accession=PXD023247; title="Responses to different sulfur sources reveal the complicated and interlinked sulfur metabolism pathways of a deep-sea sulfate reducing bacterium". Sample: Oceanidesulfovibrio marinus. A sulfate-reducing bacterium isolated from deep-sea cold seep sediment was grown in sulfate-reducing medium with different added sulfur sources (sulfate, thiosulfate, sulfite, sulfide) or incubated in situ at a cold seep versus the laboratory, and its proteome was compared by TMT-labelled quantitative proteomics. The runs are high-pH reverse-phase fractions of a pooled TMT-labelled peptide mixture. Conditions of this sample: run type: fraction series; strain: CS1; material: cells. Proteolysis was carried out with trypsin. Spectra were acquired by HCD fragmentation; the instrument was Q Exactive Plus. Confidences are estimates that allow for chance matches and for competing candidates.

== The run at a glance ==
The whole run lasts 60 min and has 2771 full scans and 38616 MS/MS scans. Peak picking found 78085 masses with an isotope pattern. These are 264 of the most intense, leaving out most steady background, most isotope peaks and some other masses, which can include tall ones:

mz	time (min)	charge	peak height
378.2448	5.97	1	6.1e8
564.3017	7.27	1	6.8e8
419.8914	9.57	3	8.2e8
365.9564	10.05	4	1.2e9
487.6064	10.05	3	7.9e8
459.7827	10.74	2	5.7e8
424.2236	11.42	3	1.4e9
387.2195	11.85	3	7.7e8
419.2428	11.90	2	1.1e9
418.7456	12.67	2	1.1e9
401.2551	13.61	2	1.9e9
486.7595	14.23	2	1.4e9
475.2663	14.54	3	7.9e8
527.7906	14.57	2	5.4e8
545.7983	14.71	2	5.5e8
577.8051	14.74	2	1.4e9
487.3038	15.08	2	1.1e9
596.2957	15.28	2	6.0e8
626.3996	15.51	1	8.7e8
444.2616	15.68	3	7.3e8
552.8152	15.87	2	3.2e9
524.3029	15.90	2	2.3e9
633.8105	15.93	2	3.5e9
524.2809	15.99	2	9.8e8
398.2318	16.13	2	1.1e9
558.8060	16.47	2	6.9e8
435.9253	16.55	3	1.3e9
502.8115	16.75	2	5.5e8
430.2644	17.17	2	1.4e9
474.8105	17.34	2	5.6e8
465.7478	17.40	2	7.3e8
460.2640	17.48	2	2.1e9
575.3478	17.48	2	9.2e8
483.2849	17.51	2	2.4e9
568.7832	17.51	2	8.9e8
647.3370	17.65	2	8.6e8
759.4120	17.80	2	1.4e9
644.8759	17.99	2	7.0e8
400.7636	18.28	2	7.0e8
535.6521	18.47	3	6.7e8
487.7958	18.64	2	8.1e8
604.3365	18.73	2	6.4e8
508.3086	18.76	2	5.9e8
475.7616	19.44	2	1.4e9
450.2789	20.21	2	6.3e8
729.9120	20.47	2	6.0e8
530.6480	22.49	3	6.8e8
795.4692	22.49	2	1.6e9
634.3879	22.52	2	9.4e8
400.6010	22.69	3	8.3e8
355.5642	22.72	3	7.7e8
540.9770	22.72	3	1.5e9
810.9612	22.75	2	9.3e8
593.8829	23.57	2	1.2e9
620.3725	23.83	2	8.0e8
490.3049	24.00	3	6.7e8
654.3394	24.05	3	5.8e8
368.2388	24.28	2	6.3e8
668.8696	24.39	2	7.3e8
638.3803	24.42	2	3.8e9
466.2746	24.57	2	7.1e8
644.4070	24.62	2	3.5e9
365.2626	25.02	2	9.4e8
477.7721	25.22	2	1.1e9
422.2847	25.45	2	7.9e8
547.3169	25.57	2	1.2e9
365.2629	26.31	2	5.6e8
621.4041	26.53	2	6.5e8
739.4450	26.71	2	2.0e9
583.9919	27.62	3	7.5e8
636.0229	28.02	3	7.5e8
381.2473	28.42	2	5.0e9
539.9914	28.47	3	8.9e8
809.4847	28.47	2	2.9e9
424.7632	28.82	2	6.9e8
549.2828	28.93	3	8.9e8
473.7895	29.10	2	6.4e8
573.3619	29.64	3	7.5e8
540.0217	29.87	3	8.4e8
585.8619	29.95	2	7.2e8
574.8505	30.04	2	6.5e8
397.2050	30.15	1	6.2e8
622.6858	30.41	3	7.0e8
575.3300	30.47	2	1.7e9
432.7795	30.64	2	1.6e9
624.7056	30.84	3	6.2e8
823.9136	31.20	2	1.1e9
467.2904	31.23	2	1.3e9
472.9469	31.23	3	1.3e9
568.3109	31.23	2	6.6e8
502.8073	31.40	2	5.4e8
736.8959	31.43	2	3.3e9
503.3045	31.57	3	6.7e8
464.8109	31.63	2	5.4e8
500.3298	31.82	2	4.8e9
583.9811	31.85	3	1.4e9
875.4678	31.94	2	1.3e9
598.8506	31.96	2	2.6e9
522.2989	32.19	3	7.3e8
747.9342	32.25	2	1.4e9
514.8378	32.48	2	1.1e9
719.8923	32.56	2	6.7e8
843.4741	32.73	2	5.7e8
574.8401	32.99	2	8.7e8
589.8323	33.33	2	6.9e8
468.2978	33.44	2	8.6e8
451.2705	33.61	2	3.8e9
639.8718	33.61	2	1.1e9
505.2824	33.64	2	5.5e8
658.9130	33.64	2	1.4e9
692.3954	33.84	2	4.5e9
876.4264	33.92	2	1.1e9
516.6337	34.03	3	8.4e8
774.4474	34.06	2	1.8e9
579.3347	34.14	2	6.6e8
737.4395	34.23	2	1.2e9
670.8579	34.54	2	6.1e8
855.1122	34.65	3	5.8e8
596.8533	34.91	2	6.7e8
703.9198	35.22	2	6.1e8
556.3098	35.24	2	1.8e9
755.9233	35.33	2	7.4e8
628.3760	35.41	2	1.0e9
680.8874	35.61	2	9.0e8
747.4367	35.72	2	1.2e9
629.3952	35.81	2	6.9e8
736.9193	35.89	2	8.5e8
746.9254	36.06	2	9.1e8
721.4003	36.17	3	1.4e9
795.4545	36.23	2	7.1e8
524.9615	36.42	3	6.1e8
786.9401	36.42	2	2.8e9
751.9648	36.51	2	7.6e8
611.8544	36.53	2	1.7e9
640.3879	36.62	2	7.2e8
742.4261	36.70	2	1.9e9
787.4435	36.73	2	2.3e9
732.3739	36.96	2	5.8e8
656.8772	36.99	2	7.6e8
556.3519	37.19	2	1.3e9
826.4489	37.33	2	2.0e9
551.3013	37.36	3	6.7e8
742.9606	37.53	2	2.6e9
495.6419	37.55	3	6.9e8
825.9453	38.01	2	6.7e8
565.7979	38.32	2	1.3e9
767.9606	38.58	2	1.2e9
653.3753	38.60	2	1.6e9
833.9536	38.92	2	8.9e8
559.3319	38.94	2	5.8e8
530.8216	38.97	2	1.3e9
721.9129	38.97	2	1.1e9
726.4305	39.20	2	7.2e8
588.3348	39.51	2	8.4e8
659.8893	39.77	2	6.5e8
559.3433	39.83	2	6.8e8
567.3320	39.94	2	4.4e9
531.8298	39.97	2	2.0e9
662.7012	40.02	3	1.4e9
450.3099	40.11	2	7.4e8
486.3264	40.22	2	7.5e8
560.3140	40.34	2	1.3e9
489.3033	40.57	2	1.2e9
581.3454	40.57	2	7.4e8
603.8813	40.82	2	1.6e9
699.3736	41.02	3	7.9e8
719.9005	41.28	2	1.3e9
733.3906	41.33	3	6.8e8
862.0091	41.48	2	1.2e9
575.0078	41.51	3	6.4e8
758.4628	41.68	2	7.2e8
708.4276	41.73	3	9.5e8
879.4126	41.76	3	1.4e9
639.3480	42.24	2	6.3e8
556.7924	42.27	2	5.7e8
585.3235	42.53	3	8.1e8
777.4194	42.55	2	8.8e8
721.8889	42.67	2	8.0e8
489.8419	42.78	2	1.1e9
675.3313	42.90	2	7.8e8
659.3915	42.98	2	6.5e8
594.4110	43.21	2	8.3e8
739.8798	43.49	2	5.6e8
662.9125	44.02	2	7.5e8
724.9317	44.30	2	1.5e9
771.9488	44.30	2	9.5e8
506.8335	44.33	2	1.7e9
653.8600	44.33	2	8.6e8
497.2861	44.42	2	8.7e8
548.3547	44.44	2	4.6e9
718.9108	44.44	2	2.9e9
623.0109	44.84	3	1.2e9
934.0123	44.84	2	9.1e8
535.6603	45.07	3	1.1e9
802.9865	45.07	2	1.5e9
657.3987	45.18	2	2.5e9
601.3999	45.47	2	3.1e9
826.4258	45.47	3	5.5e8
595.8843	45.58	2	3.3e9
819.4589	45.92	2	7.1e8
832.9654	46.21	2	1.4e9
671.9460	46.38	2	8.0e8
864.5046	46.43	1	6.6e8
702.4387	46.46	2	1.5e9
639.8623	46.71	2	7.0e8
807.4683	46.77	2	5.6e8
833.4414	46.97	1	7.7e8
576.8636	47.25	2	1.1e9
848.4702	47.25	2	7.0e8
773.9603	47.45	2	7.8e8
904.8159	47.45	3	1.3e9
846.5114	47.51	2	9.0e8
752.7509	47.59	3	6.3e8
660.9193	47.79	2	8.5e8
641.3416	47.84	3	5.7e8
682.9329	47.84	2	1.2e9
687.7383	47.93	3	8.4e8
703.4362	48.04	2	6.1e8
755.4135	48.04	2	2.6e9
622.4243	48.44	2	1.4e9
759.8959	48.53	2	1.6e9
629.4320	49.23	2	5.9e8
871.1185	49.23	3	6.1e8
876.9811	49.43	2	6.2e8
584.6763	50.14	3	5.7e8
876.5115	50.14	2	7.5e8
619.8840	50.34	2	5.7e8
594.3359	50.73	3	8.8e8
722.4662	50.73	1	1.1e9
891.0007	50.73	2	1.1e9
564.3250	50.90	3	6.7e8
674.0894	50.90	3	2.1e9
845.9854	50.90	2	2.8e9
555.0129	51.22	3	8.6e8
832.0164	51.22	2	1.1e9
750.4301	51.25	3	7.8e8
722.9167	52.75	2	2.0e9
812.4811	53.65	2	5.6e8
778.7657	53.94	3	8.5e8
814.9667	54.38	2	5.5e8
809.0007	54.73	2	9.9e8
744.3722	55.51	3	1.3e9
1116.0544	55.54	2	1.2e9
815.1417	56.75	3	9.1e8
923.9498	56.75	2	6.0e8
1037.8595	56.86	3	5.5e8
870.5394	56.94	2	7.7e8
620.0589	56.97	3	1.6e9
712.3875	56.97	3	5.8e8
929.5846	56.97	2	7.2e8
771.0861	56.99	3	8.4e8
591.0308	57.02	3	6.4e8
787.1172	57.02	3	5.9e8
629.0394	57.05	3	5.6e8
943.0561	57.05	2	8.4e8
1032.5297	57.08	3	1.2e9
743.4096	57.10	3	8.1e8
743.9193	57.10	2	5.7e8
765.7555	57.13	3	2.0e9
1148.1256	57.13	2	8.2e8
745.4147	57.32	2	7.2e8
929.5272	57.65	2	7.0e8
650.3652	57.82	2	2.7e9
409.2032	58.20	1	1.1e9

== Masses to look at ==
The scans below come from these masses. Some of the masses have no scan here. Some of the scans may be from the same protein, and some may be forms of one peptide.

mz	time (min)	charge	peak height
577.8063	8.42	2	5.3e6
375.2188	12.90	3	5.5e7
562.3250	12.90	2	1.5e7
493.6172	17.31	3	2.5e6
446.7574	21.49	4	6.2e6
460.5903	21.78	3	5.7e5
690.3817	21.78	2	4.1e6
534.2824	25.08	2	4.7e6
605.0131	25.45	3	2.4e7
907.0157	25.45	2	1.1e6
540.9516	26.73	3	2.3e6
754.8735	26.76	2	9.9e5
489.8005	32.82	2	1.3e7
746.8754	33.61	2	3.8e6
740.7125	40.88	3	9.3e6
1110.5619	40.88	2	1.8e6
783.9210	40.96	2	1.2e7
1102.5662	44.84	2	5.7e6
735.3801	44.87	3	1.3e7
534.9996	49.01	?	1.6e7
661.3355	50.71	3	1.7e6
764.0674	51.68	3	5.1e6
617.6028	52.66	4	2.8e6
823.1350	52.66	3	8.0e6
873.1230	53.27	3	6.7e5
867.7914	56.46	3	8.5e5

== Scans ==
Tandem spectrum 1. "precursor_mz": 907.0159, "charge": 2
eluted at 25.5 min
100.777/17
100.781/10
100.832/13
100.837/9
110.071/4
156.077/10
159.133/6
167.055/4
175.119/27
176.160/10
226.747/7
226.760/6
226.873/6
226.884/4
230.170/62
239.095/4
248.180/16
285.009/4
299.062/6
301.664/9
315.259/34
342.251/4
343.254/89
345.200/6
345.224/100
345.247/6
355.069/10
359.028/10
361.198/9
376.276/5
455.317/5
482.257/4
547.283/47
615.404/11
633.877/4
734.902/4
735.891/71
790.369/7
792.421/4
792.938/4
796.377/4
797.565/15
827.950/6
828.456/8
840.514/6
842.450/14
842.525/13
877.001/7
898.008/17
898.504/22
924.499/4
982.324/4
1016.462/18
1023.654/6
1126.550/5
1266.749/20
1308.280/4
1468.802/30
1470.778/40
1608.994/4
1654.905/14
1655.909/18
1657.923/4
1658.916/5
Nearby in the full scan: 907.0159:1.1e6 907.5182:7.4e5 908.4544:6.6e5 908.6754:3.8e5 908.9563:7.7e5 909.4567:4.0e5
Sequence: (+229.16)-LPK(+229.16)PEQDSDGLR - 98%
From: Trehalose-binding protein (DQK91_15315, A0A6P1ZDQ5)
Fragment annotation: y1 175.119 | y3 345.224 | y5 547.283 | y7 790.369 | y9 1016.462 | y11 1470.778 | y11^2 735.891 | b1 343.254 | b3 797.565 | b5 1023.654 | b7 1266.749 | b7^2 633.877 | b9 1468.802 | b9^2 734.902 | a1 315.259 | parent-H2O^2 898.008 | parent-NH3^2 898.504 | int(PK(+229.16)) 455.317 | int(PK(+229.16)PEQD) 924.499 | cleaved tag 230.170

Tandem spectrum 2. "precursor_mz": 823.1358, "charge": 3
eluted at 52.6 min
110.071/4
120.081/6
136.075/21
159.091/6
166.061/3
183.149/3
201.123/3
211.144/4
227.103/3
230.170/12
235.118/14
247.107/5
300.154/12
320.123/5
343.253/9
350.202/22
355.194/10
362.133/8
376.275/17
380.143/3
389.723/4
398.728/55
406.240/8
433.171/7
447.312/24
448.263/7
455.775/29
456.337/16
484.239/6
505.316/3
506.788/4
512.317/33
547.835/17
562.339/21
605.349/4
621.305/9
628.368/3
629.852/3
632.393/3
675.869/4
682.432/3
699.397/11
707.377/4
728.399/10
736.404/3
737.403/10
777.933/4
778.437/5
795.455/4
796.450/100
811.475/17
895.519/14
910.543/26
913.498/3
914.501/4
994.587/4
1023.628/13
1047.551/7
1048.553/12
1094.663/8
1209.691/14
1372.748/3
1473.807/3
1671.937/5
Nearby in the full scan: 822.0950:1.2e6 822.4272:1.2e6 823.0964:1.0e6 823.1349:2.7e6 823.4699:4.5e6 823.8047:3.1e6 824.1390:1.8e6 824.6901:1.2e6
Sequence: (+229.16)-ILPEEVLADYTVVPHDAK(+229.16) - 99%
From: Nickel-dependent lactate racemase (larA, A0A6P1ZLZ9)
Fragment annotation: y1 376.275 | y2 447.312 | y3 562.339 | y4 699.397 | y4^2 350.202 | y5 796.450 | y5^2 398.728 | y6 895.519 | y6^2 448.263 | y7 994.587 | y9^2 629.852 | b1 343.253 | b2 456.337 | b4 682.432 | b5 811.475 | b6 910.543 | b7 1023.628 | b8 1094.663 | b9 1209.691 | b10 1372.748 | b11 1473.807 | b13 1671.937 | y5-H2O 778.437 | y5-H2O^2 389.723 | int(LP-CO) 183.149 | int(TV) 201.123 | int(LP) 211.144 | int(PE) 227.103 | int(PH) 235.118 | int(LAD) 300.154 | int(DYT-H2O) 362.133 | int(DYT) 380.143 | imm(H) 110.071 | imm(Y) 136.075 | cleaved tag 230.170

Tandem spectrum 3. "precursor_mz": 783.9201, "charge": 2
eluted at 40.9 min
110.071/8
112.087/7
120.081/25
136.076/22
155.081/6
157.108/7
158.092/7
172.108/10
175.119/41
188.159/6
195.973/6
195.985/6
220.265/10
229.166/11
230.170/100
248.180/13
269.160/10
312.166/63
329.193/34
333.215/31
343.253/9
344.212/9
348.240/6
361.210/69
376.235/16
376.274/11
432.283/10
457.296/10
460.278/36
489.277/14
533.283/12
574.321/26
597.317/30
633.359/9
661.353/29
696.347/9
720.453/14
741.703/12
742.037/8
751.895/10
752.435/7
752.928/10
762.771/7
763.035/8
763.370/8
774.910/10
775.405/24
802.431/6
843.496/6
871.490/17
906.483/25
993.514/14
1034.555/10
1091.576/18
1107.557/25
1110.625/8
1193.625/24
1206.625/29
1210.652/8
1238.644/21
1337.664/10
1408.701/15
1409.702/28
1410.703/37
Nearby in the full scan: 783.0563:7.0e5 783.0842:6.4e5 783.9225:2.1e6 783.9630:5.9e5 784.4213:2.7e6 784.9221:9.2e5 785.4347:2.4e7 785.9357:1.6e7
Sequence: (+229.16)-MVNSPIYGFPGR - 99%
From: HDOD domain-containing protein (DQK91_12925, A0A6P1ZIU6)
Fragment annotation: y1 175.119 | y3 329.193 | y5 533.283 | y6 696.347 | y8 906.483 | y9 993.514 | y10 1107.557 | y11 1206.625 | b1 361.210 | b2 460.278 | b3 574.321 | b4 661.353 | b6 871.490 | b7 1034.555 | b8 1091.576 | b9 1238.644 | y1-H2O 157.108 | y1-NH3 158.092 | y3-NH3 312.166 | a1 333.215 | a2 432.283 | a4 633.359 | a6 843.496 | a9 1210.652 | parent-H2O^2 774.910 | parent-NH3^2 775.405 | int(PG) 155.081 | imm(R-NH3) 112.087 | imm(F) 120.081 | imm(Y) 136.076 | cleaved tag 230.170

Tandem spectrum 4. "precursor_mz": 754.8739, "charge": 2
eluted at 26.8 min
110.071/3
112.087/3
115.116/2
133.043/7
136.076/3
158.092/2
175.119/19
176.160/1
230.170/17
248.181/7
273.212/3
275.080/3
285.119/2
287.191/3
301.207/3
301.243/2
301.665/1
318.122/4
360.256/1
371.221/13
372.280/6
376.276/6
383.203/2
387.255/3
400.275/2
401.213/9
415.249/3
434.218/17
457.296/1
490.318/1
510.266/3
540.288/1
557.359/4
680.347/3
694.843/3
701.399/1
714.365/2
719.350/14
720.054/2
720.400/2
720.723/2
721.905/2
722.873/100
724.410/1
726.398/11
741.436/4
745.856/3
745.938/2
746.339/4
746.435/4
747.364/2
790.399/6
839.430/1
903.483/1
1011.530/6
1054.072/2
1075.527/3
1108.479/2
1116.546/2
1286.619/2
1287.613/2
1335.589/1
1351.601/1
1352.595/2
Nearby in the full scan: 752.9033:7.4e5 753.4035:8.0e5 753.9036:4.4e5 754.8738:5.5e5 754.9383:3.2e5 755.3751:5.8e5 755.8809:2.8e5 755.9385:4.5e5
Sequence: (+229.16)-GQM(+15.99)IDIGDVC(+57.02)R - 99%
From: Trehalose-binding protein (DQK91_15315, A0A6P1ZDQ5)
Fragment annotation: y1 175.119 | y3 434.218 | y6 719.350 | b1 287.191 | b2 415.249 | b5 790.399 | b6 903.483 | b8 1075.527 | y1-NH3 158.092 | y2-NH3 318.122 | b5-CH4SO 726.398 | b8-CH4SO 1011.530 | a2 387.255 | parent-CH4SO^2 722.873 | imm(R-NH3) 112.087 | imm(C(cam)) 133.043 | cleaved tag 230.170

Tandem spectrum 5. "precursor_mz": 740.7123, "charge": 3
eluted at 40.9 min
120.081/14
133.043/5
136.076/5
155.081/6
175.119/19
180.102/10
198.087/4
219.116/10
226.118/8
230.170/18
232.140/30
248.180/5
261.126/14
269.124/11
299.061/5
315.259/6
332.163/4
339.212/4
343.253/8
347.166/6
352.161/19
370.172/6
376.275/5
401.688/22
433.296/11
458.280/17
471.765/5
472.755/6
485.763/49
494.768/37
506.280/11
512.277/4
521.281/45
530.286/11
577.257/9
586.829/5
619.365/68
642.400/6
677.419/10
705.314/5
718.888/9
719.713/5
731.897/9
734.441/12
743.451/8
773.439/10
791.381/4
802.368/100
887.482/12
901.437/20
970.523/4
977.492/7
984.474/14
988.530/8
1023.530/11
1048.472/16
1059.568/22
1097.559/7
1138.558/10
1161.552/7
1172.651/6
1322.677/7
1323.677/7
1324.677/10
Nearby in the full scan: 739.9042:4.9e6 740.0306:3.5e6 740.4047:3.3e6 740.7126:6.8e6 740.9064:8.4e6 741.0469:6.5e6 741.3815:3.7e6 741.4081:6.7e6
Sequence: (+229.16)-EFLPGNTAIM(+15.99)VPQTEDGR - 99%
From: FAD-dependent oxidoreductase (DQK91_16770, A0A6P1ZDK9)
Fragment annotation: y1 175.119 | y2 232.140 | y3 347.166 | y5 577.257 | y6 705.314 | y7 802.368 | y7^2 401.688 | y8 901.437 | y9 1048.472 | y10 1161.552 | b2 506.280 | b3 619.365 | b5 773.439 | b6 887.482 | b7 988.530 | b8 1059.568 | b9 1172.651 | y9-CH4SO 984.474 | y10-CH4SO 1097.559 | b7-H2O 970.523 | int(PG) 155.081 | int(PQ) 226.118 | int(IM(+15.99)) 261.126 | int(PGN) 269.124 | int(AIM(+15.99)) 332.163 | int(PGNT) 370.172 | imm(F) 120.081 | cleaved tag 230.170

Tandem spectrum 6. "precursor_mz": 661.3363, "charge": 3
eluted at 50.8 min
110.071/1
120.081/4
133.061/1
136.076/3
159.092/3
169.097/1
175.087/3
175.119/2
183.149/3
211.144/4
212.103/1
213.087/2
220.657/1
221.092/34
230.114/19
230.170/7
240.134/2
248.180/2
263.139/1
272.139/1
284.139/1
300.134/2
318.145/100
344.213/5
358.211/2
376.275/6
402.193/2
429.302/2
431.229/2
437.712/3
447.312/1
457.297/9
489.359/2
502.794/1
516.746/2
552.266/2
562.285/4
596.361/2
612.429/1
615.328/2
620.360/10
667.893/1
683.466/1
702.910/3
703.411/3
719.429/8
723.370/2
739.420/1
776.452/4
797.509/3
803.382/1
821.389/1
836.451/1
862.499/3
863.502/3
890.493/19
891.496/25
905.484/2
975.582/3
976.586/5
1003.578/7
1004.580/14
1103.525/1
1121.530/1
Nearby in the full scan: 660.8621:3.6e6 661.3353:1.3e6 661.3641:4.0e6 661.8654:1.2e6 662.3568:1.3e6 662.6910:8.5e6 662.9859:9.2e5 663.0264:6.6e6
Sequence: no peptide assigned

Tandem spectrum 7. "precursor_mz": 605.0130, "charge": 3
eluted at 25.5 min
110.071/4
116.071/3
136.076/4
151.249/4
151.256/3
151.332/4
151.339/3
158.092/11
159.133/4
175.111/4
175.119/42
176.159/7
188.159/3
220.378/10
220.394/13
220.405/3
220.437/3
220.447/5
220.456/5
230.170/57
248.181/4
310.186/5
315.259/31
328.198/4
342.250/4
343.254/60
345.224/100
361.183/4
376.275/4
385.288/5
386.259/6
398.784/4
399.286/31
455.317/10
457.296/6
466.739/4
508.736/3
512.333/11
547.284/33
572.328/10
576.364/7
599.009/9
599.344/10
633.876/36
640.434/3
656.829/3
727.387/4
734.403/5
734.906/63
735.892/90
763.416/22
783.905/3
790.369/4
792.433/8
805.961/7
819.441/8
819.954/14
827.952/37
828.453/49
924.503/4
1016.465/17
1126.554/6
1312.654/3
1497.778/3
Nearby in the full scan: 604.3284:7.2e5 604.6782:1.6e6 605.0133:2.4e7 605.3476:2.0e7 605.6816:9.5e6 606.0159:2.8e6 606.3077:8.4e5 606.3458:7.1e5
The same neutral mass as scan 1, in a different charge state and at about the same time. Recurring here: that scan's b7^2, b9^2, y1, y3, y5, y7, y9 and y11^2.
Sequence: (+229.16)-LPK(+229.16)PEQDSDGLR - 99%
From: Trehalose-binding protein (DQK91_15315, A0A6P1ZDQ5)
Fragment annotation: y1 175.119 | y3 345.224 | y5 547.284 | y7 790.369 | y9 1016.465 | y9^2 508.736 | y11^2 735.892 | b1 343.254 | b3^2 399.286 | b5^2 512.333 | b6^2 576.364 | b7^2 633.876 | b9^2 734.906 | b10^2 763.416 | b11^2 819.954 | y1-NH3 158.092 | y3-NH3 328.198 | a1 315.259 | parent-H2O^3 599.009 | int(PK(+229.16)) 455.317 | int(PK(+229.16)PEQD) 924.503 | cleaved tag 230.170 | parent-H2O^3 isotope 599.344

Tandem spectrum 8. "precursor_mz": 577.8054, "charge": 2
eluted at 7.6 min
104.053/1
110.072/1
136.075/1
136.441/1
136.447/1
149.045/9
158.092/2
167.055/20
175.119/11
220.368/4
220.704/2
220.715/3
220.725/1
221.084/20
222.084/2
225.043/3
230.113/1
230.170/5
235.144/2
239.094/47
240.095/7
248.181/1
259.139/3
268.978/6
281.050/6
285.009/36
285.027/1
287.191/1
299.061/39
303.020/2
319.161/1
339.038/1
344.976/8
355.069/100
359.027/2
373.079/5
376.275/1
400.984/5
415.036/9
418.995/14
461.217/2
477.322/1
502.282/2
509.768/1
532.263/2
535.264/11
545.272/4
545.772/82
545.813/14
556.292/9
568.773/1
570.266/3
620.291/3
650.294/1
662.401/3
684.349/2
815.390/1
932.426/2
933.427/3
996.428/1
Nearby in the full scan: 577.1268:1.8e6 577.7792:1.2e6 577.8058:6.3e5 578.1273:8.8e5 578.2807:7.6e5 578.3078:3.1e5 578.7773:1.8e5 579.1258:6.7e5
Sequence: no reliable match

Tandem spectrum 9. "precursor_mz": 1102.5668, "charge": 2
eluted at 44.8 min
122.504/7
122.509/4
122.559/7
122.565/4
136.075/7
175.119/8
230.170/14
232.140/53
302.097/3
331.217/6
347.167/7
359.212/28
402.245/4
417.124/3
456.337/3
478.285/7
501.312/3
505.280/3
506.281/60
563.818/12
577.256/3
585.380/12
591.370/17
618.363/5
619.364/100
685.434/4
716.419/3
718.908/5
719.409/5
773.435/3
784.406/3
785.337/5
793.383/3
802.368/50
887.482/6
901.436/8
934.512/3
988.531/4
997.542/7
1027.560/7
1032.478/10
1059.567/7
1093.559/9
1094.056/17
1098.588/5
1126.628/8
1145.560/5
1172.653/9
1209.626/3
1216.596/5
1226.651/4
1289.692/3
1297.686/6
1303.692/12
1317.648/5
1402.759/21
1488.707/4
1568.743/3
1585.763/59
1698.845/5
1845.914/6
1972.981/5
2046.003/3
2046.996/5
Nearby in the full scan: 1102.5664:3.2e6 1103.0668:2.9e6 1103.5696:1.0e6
Against scan 5, this peptide measures about 16.00 Da lighter. The peaks in common include scan 5's b8, b9, y1, y2, y3, y5, y7 and y8. Moved by the same mass: scan 5's y9 to 1032.478, y10 to 1145.560.
Sequence: (+229.16)-EFLPGNTAIMVPQTEDGR - 99%
From: FAD-dependent oxidoreductase (DQK91_16770, A0A6P1ZDK9)
Fragment annotation: y1 175.119 | y2 232.140 | y3 347.167 | y5 577.256 | y7 802.368 | y8 901.436 | y9 1032.478 | y10 1145.560 | y11 1216.596 | y12 1317.648 | y14 1488.707 | y15 1585.763 | y15^2 793.383 | y16 1698.845 | y17 1845.914 | b1 359.212 | b2 506.281 | b3 619.364 | b4 716.419 | b5 773.435 | b6 887.482 | b7 988.531 | b8 1059.567 | b9 1172.653 | b10 1303.692 | b11 1402.759 | b16 1972.981 | y7-NH3 785.337 | y15-NH3 1568.743 | a1 331.217 | a2 478.285 | a3 591.370 | parent-H2O^2 1093.559 | parent-NH3^2 1094.056 | int(EDG) 302.097 | cleaved tag 230.170

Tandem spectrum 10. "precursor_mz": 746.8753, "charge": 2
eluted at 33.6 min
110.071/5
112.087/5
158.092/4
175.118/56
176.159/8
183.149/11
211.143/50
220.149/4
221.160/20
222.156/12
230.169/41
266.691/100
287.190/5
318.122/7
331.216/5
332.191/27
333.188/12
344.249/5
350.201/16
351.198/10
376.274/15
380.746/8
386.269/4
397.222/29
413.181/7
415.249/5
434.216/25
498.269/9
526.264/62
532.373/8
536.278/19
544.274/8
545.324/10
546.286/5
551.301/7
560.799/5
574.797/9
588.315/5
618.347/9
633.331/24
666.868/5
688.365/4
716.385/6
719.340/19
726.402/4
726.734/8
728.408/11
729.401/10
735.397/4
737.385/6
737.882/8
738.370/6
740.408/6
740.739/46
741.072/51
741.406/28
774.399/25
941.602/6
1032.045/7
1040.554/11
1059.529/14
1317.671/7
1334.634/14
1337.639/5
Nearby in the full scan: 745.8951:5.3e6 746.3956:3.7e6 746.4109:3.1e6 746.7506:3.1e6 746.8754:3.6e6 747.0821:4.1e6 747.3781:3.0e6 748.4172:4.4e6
Against scan 4, the neutral mass is about 16.00 Da lighter. Recurring here: that scan's b1, b2, y1, y3 and y6. Moved by the same mass: scan 4's b5 to 774.399, b8 to 1059.529.
Sequence: (+229.16)-GQMIDIGDVC(+57.02)R - 99%
From: Trehalose-binding protein (DQK91_15315, A0A6P1ZDQ5)
Fragment annotation: y1 175.118 | y3 434.216 | y6 719.340 | b1 287.190 | b2 415.249 | b3 546.286 | b5 774.399 | b8 1059.529 | y1-NH3 158.092 | y2-NH3 318.122 | imm(R-NH3) 112.087 | cleaved tag 230.169

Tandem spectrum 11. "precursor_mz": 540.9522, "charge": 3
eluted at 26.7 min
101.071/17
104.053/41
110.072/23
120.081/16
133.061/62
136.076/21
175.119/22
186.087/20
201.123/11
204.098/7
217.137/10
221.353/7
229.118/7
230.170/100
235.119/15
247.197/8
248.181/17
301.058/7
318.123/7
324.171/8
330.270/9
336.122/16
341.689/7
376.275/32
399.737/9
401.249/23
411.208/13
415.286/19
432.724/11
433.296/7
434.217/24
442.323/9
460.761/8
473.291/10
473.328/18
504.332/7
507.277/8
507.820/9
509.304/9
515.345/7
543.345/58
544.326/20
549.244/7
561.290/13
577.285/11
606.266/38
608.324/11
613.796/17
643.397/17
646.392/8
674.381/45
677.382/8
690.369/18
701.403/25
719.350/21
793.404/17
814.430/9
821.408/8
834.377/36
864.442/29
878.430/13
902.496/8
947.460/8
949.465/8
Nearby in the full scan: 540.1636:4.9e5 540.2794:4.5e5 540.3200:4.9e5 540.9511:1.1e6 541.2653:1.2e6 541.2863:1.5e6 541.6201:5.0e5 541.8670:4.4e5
Against scan 10, this peptide measures about 128.10 Da heavier. The peaks in common include that scan's y1, y3 and y6. Shifted by that mass: that scan's b1 to 415.286 (b2 here), b2 to 543.345 (b3 here), b3 to 674.381 (b4 here), b5 to 902.496 (b6 here).
Sequence: K(+229.16)GQMIDIGDVC(+57.02)R - 99%
From: Trehalose-binding protein (DQK91_15315, A0A6P1ZDQ5)
Fragment annotation: y1 175.119 | y3 434.217 | y4 549.244 | y5 606.266 | y6 719.350 | y7 834.377 | y8 947.460 | b2 415.286 | b3 543.345 | b4 674.381 | b6 902.496 | y2-NH3 318.123 | a1 330.270 | a3 515.345 | a4 646.392 | imm(Q) 101.071 | imm(M) 104.053 | cleaved tag 230.170

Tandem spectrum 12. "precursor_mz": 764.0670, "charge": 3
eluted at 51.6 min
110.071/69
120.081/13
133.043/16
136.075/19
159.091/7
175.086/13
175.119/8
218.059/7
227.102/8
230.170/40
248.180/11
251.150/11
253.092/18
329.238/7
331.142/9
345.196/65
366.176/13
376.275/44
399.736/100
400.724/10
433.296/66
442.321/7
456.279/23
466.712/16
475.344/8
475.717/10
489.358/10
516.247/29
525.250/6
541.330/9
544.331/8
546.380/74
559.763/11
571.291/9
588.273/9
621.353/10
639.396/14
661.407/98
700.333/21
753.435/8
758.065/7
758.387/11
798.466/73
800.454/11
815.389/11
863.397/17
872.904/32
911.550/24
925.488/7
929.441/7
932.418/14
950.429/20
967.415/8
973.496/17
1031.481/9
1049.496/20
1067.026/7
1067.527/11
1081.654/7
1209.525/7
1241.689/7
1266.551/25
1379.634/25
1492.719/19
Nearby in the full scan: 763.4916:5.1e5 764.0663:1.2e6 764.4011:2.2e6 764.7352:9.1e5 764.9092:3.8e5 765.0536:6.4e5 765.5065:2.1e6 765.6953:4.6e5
Sequence: (+229.16)-DPEEYSVC(+57.02)GLLHDLGK(+229.16) - 99%
From: HDOD domain-containing protein (DQK91_12925, A0A6P1ZIU6)
Fragment annotation: y1 376.275 | y2 433.296 | y3 546.380 | y4 661.407 | y5 798.466 | y5^2 399.736 | y6 911.550 | y6^2 456.279 | y8 1081.654 | y8^2 541.330 | y9 1241.689 | y15^2 973.496 | b1 345.196 | b3 571.291 | b4 700.333 | b5 863.397 | b6 950.429 | b7 1049.496 | b8 1209.525 | b9 1266.551 | b10 1379.634 | b11 1492.719 | b12^2 815.389 | b13^2 872.904 | b14^2 929.441 | b6-H2O 932.418 | b7-H2O 1031.481 | parent-H2O^3 758.065 | parent-NH3^3 758.387 | int(C(+57.02)G) 218.059 | int(PE) 227.102 | int(LH) 251.150 | int(HD) 253.092 | int(C(+57.02)GL) 331.142 | int(LHD) 366.176 | imm(H) 110.071 | imm(C(cam)) 133.043 | imm(Y) 136.075 | cleaved tag 230.170

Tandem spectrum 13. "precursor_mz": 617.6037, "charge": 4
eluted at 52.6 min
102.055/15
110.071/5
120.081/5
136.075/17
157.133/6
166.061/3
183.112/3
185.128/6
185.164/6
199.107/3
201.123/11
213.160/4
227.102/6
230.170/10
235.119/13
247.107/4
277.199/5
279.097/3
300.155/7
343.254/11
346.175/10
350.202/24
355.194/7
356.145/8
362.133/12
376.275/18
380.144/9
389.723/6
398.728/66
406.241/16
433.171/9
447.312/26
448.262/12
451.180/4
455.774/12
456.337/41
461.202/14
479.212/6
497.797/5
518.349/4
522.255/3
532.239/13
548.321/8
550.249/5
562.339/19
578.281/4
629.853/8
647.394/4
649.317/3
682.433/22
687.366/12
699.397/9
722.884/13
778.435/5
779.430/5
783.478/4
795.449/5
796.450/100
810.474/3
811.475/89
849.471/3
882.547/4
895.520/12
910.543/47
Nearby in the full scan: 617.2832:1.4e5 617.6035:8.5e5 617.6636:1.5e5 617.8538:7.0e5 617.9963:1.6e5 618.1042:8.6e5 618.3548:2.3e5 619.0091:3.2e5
Same neutral mass as scan 2, in a different charge state and at about the same time. Shared peaks include scan 2's y3, y4, y4^2, y5, y5^2, y6, y6^2 and y9^2.
Sequence: (+229.16)-ILPEEVLADYTVVPHDAK(+229.16) - 99%
From: Nickel-dependent lactate racemase (larA, A0A6P1ZLZ9)
Fragment annotation: y1 376.275 | y2 447.312 | y3 562.339 | y4 699.397 | y4^2 350.202 | y5 796.450 | y5^2 398.728 | y6 895.520 | y6^2 448.262 | y7^2 497.797 | y8^2 548.321 | y9^2 629.853 | y10^2 687.366 | y11^2 722.884 | y12^2 779.430 | b1 343.254 | b2 456.337 | b4 682.433 | b5 811.475 | b6 910.543 | y5-H2O 778.435 | y5-H2O^2 389.723 | a5 783.478 | a6 882.547 | int(LA-CO) 157.133 | int(TV-H2O) 183.112 | int(LA) 185.128 | int(VL-CO) 185.164 | int(PE-CO) 199.107 | int(TV) 201.123 | int(VL) 213.160 | int(PE) 227.102 | int(PH) 235.119 | int(DY) 279.097 | int(LAD) 300.155 | int(PEE) 356.145 | int(DYT-H2O) 362.133 | int(DYT) 380.144 | int(ADYT) 451.180 | int(DYTV) 479.212 | imm(E) 102.055 | imm(H) 110.071 | imm(Y) 136.075 | cleaved tag 230.170

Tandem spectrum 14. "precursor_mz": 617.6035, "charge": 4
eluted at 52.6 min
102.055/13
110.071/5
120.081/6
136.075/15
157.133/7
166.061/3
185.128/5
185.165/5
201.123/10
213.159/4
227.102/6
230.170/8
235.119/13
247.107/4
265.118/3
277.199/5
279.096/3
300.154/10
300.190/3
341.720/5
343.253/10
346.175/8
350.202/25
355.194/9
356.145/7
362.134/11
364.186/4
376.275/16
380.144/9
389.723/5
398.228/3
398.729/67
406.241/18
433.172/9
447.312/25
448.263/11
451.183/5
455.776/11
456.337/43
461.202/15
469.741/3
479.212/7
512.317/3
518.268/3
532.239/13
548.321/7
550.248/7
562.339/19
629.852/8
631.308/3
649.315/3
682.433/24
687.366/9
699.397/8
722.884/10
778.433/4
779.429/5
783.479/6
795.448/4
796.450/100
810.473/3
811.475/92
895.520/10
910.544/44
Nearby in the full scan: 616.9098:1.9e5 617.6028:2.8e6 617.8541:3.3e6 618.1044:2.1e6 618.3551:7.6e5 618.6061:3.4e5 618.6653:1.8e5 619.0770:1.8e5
The same neutral mass as scan 2, in a different charge state and at about the same time. Shared peaks include that scan's y3, y4, y4^2, y5, y5^2, y6, y6^2 and y9^2.
Sequence: (+229.16)-ILPEEVLADYTVVPHDAK(+229.16) - 99%
From: Nickel-dependent lactate racemase (larA, A0A6P1ZLZ9)
Fragment annotation: y1 376.275 | y2 447.312 | y3 562.339 | y4 699.397 | y4^2 350.202 | y5 796.450 | y5^2 398.729 | y6 895.520 | y6^2 448.263 | y8^2 548.321 | y9^2 629.852 | y10^2 687.366 | y11^2 722.884 | y12^2 779.429 | b1 343.253 | b2 456.337 | b4 682.433 | b5 811.475 | b6 910.544 | y5-H2O 778.433 | y5-H2O^2 389.723 | a5 783.479 | int(LA-CO) 157.133 | int(LA) 185.128 | int(VL-CO) 185.165 | int(TV) 201.123 | int(VL) 213.159 | int(PE) 227.102 | int(PH) 235.119 | int(YT-H2O) 247.107 | int(YT) 265.118 | int(DY) 279.096 | int(LAD) 300.154 | int(TVV) 300.190 | int(YTV-H2O) 346.175 | int(PEE) 356.145 | int(DYT-H2O) 362.134 | int(YTV) 364.186 | int(DYT) 380.144 | int(ADYT) 451.183 | int(DYTV) 479.212 | imm(E) 102.055 | imm(H) 110.071 | imm(Y) 136.075 | cleaved tag 230.170

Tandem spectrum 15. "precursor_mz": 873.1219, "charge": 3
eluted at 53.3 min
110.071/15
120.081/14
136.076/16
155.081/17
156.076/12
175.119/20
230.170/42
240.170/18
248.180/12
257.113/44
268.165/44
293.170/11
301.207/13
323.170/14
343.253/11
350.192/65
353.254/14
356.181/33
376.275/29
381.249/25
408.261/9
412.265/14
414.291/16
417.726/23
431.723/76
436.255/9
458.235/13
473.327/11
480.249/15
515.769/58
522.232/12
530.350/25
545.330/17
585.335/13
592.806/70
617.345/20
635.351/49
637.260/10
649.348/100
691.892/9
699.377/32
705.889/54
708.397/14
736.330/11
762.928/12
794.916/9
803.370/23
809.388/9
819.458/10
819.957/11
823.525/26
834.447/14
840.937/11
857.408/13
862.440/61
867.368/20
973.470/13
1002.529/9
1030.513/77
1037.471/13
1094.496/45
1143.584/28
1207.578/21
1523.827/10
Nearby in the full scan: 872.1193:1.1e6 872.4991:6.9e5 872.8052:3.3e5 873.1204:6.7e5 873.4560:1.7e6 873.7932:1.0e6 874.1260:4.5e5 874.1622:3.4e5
Sequence: (+229.16)-AFHNYPAPGLLLGGIMVDEAM(+15.99)R - 99%
From: Trehalose-binding protein (DQK91_15315, A0A6P1ZDQ5)
Fragment annotation: y1 175.119 | y4 522.232 | y5 637.260 | y6 736.330 | y7 867.368 | y9 1037.471 | y10 1094.496 | y11 1207.578 | b1 301.207 | b3 585.335 | b3^2 293.170 | b4 699.377 | b4^2 350.192 | b5 862.440 | b5^2 431.723 | b6^2 480.249 | b7^2 515.769 | b9^2 592.806 | b10^2 649.348 | b11^2 705.889 | b14^2 819.458 | y4-CH4SO 458.235 | y7-CH4SO 803.370 | y9-CH4SO 973.470 | y11-CH4SO 1143.584 | y15-CH4SO 1523.827 | a5 834.447 | int(PG) 155.081 | int(PGL) 268.165 | int(PAPG) 323.170 | int(PGLL) 381.249 | int(PAPGL) 436.255 | imm(H) 110.071 | imm(F) 120.081 | imm(Y) 136.076 | cleaved tag 230.170 | b14^2 isotope 819.957

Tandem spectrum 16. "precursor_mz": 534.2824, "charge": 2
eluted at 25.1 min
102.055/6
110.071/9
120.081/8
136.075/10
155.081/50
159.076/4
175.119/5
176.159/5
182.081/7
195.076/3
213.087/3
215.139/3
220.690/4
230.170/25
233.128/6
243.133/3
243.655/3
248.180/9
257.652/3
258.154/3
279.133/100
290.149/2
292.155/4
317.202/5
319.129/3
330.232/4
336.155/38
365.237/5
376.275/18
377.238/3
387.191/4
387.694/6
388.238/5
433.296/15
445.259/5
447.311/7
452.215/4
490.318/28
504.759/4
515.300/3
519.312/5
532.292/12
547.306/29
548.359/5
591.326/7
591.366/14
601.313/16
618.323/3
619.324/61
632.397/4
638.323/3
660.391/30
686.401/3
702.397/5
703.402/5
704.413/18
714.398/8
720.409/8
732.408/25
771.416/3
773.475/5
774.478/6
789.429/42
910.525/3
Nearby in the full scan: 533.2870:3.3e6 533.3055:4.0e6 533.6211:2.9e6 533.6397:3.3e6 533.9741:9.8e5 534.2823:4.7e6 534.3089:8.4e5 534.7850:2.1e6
Sequence: (+229.16)-SAGSSIGPY - 99%
From: Trehalose-binding protein (DQK91_15315, A0A6P1ZDQ5)
Fragment annotation: y1 182.081 | y2 279.133 | y3 336.155 | b1 317.202 | b2 388.238 | b3 445.259 | b4 532.292 | b5 619.324 | b6 732.408 | b7 789.429 | b5-H2O 601.313 | b6-H2O 714.398 | b7-H2O 771.416 | a5 591.326 | a6 704.413 | int(GP) 155.081 | imm(Y) 136.075 | cleaved tag 230.170

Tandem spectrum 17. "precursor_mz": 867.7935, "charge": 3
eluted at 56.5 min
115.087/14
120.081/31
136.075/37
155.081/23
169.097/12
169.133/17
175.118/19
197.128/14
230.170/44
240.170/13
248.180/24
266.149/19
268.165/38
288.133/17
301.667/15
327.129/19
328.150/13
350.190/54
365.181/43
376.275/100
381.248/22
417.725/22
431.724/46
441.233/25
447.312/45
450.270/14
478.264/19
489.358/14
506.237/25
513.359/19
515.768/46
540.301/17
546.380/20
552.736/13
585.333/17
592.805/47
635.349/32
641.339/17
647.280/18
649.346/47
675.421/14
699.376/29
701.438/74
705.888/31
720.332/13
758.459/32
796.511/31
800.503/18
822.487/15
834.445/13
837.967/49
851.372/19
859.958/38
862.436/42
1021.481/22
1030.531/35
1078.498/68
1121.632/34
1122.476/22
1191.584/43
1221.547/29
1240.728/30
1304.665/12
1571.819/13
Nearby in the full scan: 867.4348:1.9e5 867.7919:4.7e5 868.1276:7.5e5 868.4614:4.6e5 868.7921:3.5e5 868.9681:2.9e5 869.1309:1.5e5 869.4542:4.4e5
Against scan 15, this peptide measures about 15.99 Da lighter. The peaks in common include that scan's b4^2, b5, b5^2, b7^2, b9^2, b10^2, b11^2 and y1. Shifted by that mass: scan 15's y4 to 506.237, y6 to 720.332, y7 to 851.372, y9 to 1021.481, y10 to 1078.498.
Sequence: (+229.16)-AFHNYPAPGLLLGGIMVDEAMR - 99%
From: Trehalose-binding protein (DQK91_15315, A0A6P1ZDQ5)
Fragment annotation: y1 175.118 | y4 506.237 | y6 720.332 | y7 851.372 | y9 1021.481 | y10 1078.498 | y11 1191.584 | y12 1304.665 | y15 1571.819 | b3 585.333 | b4 699.376 | b4^2 350.190 | b5 862.436 | b5^2 431.724 | b7 1030.531 | b7^2 515.768 | b9^2 592.805 | b10^2 649.346 | b11^2 705.888 | a5 834.445 | int(PAP) 266.149 | int(PGL) 268.165 | int(PGLL) 381.248 | imm(F) 120.081 | imm(Y) 136.075 | cleaved tag 230.170

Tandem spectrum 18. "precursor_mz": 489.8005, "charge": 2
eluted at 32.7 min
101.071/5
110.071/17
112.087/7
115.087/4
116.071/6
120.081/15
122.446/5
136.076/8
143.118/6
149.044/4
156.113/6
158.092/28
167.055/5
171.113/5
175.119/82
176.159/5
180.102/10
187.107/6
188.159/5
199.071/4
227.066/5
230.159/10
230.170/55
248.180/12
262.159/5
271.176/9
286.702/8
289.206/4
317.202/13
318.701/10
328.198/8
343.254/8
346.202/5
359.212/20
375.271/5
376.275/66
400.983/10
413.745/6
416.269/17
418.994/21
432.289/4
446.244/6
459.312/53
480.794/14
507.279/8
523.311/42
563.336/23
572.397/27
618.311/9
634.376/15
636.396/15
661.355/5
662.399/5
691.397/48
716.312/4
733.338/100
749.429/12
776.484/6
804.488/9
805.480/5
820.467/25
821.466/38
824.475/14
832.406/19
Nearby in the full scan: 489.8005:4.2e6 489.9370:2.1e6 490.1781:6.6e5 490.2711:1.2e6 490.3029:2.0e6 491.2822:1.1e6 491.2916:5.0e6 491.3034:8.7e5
Sequence: (+229.16)-SVFAGLR - 98%
From: FAD-dependent oxidoreductase (DQK91_16770, A0A6P1ZDK9)
Fragment annotation: y1 175.119 | y6 662.399 | b1 317.202 | b2 416.269 | b3 563.336 | b4 634.376 | b5 691.397 | b6 804.488 | y1-NH3 158.092 | y2-NH3 271.176 | y3-NH3 328.198 | a1 289.206 | a6 776.484 | parent-H2O^2 480.794 | imm(R-NH3) 112.087 | imm(F) 120.081 | cleaved tag 230.170

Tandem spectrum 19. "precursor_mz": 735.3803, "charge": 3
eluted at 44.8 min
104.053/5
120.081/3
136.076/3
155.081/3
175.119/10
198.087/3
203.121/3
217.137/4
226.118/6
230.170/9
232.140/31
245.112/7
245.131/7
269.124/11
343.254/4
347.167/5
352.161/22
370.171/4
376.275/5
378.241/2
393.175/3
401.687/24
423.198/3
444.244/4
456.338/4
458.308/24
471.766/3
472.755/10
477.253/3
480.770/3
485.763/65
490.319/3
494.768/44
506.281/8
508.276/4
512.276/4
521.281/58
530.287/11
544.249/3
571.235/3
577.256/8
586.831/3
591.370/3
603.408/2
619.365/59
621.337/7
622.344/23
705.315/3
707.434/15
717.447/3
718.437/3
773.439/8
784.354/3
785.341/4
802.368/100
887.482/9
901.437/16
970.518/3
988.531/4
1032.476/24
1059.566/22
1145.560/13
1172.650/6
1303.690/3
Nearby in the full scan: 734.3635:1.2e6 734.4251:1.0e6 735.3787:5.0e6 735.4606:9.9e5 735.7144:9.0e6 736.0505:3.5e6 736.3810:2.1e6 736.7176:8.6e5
The same neutral mass as scan 9, in a different charge state and at about the same time. The peaks in common include scan 9's y1, y2, y3, y5, y7, y8, y9 and y10.
Sequence: (+229.16)-EFLPGNTAIMVPQTEDGR - 99%
From: FAD-dependent oxidoreductase (DQK91_16770, A0A6P1ZDK9)
Fragment annotation: y1 175.119 | y2 232.140 | y3 347.167 | y5 577.256 | y6 705.315 | y7 802.368 | y7^2 401.687 | y8 901.437 | y9 1032.476 | y10 1145.560 | b2 506.281 | b3 619.365 | b5 773.439 | b6 887.482 | b7 988.531 | b8 1059.566 | b9 1172.650 | b10 1303.690 | y7-H2O 784.354 | y7-NH3 785.341 | y7-NH3^2 393.175 | b7-H2O 970.518 | a3 591.370 | int(PG) 155.081 | int(IM-CO) 217.137 | int(PQ) 226.118 | int(IM) 245.131 | int(PGN) 269.124 | int(PGNT) 370.171 | int(PQTED) 571.235 | imm(M) 104.053 | imm(F) 120.081 | cleaved tag 230.170

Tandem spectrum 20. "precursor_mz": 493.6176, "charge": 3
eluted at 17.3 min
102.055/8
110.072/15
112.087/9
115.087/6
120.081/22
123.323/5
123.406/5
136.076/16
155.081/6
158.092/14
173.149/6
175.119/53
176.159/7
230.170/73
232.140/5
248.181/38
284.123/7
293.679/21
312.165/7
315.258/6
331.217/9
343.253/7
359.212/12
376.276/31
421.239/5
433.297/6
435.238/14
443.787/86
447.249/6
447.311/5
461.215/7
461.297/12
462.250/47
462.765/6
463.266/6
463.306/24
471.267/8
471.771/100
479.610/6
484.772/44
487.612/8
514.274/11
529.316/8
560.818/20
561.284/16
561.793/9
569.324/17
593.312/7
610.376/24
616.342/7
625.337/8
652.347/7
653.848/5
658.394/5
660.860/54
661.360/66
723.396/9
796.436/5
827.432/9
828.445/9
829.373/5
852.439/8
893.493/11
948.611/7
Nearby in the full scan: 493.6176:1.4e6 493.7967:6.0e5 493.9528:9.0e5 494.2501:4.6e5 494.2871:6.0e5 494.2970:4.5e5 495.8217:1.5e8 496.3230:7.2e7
Sequence: (+229.16)-EARPGEFSK(+229.16) - 99%
From: tRNA modification GTPase MnmE (trmE, A0A6P1ZQJ9)
Fragment annotation: y1 376.276 | y2 463.306 | y3 610.376 | y5 796.436 | y6 893.493 | y6^2 447.249 | y8^2 560.818 | b1 359.212 | b3^2 293.679 | b6^2 435.238 | b3-NH3 569.324 | b5-NH3 723.396 | b6-NH3 852.439 | a1 331.217 | parent-H2O^3 487.612 | int(PGE) 284.123 | imm(E) 102.055 | imm(R-NH3) 112.087 | imm(F) 120.081 | cleaved tag 230.170

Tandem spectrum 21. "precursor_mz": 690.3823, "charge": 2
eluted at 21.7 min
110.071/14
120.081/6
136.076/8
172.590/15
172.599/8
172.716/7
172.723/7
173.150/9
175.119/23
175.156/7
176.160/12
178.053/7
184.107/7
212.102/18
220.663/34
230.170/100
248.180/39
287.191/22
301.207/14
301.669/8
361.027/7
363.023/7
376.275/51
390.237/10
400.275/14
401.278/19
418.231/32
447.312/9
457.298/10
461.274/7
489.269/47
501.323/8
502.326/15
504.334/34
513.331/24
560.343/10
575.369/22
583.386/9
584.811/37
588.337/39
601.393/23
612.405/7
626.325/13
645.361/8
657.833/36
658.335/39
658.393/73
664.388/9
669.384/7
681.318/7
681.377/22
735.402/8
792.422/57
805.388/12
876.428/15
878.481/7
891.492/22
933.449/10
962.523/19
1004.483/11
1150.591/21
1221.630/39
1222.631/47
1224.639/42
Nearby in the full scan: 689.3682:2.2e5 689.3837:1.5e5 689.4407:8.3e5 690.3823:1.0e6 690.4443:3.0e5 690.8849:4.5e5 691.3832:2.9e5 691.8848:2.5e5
Sequence: (+229.16)-GMAVGC(+57.02)AGAK(+229.16) - 99%
From: Nickel-dependent lactate racemase (larA, A0A6P1ZLZ9)
Fragment annotation: y1 376.275 | y2 447.312 | y3 504.334 | y4 575.369 | y5 735.402 | y6 792.422 | y7 891.492 | y8 962.523 | b1 287.191 | b2 418.231 | b3 489.269 | b4 588.337 | b5 645.361 | b6 805.388 | b7 876.428 | b8 933.449 | b9 1004.483 | a2 390.237 | a3 461.274 | a4 560.343 | parent-H2O^2 681.377 | cleaved tag 230.170

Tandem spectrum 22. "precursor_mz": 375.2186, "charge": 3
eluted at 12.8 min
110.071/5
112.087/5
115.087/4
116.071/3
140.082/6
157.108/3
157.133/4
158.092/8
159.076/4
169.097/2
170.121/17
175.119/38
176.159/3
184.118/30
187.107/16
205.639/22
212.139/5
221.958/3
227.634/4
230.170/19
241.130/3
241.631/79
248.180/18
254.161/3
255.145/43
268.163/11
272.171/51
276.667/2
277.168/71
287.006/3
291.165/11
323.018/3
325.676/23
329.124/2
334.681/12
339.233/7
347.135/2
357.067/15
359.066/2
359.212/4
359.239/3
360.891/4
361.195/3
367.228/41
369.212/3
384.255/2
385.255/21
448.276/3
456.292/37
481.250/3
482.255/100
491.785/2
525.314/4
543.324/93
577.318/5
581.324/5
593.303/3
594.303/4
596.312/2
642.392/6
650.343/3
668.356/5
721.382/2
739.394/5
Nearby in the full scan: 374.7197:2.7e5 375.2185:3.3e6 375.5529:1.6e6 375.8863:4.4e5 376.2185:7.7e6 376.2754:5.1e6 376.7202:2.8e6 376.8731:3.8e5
Sequence: (+229.16)-HDVSAIPR - 99%
From: Chorismate synthase (aroC, A0ABX6NEE7)
Fragment annotation: y1 175.119 | y2 272.171 | y3 385.255 | y4 456.292 | y5 543.324 | y6 642.392 | b1 367.228 | b1^2 184.118 | b2 482.255 | b2^2 241.631 | b3 581.324 | b3^2 291.165 | b4 668.356 | b4^2 334.681 | b5 739.394 | y1-H2O 157.108 | y1-NH3 158.092 | y2-H2O 254.161 | y2-NH3 255.145 | y5-H2O 525.314 | b4-H2O 650.343 | b4-H2O^2 325.676 | b5-H2O 721.382 | b5-H2O^2 361.195 | a1 339.233 | parent-H2O^3 369.212 | int(SA) 159.076 | int(VS-H2O) 169.097 | int(VS) 187.107 | imm(H) 110.071 | imm(R-NH3) 112.087 | cleaved tag 230.170

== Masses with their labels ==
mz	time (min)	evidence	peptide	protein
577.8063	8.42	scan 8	unlabelled	-
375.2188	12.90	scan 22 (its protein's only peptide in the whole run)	(+229.16)-HDVSAIPR	aroC (rests on one peptide)
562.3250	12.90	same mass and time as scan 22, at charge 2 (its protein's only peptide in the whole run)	(+229.16)-HDVSAIPR	aroC (rests on one peptide)
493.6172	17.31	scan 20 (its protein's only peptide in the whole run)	(+229.16)-EARPGEFSK(+229.16)	trmE (rests on one peptide)
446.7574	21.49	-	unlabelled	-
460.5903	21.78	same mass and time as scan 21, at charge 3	(+229.16)-GMAVGC(+57.02)AGAK(+229.16)	larA
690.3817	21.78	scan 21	(+229.16)-GMAVGC(+57.02)AGAK(+229.16)	larA
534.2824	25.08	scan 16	(+229.16)-SAGSSIGPY	Trehalose-binding protein (A0A6P1ZDQ5)
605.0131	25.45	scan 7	(+229.16)-LPK(+229.16)PEQDSDGLR	Trehalose-binding protein (A0A6P1ZDQ5)
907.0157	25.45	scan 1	(+229.16)-LPK(+229.16)PEQDSDGLR	Trehalose-binding protein (A0A6P1ZDQ5)
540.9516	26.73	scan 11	K(+229.16)GQMIDIGDVC(+57.02)R	Trehalose-binding protein (A0A6P1ZDQ5)
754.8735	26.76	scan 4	(+229.16)-GQM(+15.99)IDIGDVC(+57.02)R	Trehalose-binding protein (A0A6P1ZDQ5)
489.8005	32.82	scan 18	(+229.16)-SVFAGLR	FAD-dependent oxidoreductase (A0A6P1ZDK9)
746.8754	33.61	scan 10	(+229.16)-GQMIDIGDVC(+57.02)R	Trehalose-binding protein (A0A6P1ZDQ5)
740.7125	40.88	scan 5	(+229.16)-EFLPGNTAIM(+15.99)VPQTEDGR	FAD-dependent oxidoreductase (A0A6P1ZDK9)
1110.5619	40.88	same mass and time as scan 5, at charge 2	(+229.16)-EFLPGNTAIM(+15.99)VPQTEDGR	FAD-dependent oxidoreductase (A0A6P1ZDK9)
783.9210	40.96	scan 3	(+229.16)-MVNSPIYGFPGR	HDOD domain-containing protein (A0A6P1ZIU6)
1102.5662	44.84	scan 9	(+229.16)-EFLPGNTAIMVPQTEDGR	FAD-dependent oxidoreductase (A0A6P1ZDK9)
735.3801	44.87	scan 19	(+229.16)-EFLPGNTAIMVPQTEDGR	FAD-dependent oxidoreductase (A0A6P1ZDK9)
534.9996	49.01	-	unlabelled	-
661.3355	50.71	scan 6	unlabelled	-
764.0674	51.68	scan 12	(+229.16)-DPEEYSVC(+57.02)GLLHDLGK(+229.16)	HDOD domain-containing protein (A0A6P1ZIU6)
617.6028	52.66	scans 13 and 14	(+229.16)-ILPEEVLADYTVVPHDAK(+229.16)	larA
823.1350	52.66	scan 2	(+229.16)-ILPEEVLADYTVVPHDAK(+229.16)	larA
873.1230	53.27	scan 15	(+229.16)-AFHNYPAPGLLLGGIMVDEAM(+15.99)R	Trehalose-binding protein (A0A6P1ZDQ5)
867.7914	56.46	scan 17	(+229.16)-AFHNYPAPGLLLGGIMVDEAMR	Trehalose-binding protein (A0A6P1ZDQ5)

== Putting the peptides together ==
- Scans 1, 4, 7, 10, 11, 15, 16 and 17: 5 peptides of Trehalose-binding protein (DQK91_15315, A0A6P1ZDQ5). These scans cover residues 13-21, 32-53, 132-143 and 245-256 of its 553 residues.
- Scans 2, 13, 14 and 21: 2 peptides of Nickel-dependent lactate racemase (larA, A0A6P1ZLZ9). These scans cover residues 118-135 and 183-192 of its 425 residues.
- Scans 3 and 12: 2 peptides of HDOD domain-containing protein (DQK91_12925, A0A6P1ZIU6). These scans cover residues 59-70 and 128-143 of its 278 residues.
- Scans 5, 9, 18 and 19: 2 peptides of FAD-dependent oxidoreductase (DQK91_16770, A0A6P1ZDK9). These scans cover residues 256-273 and 329-335 of its 519 residues.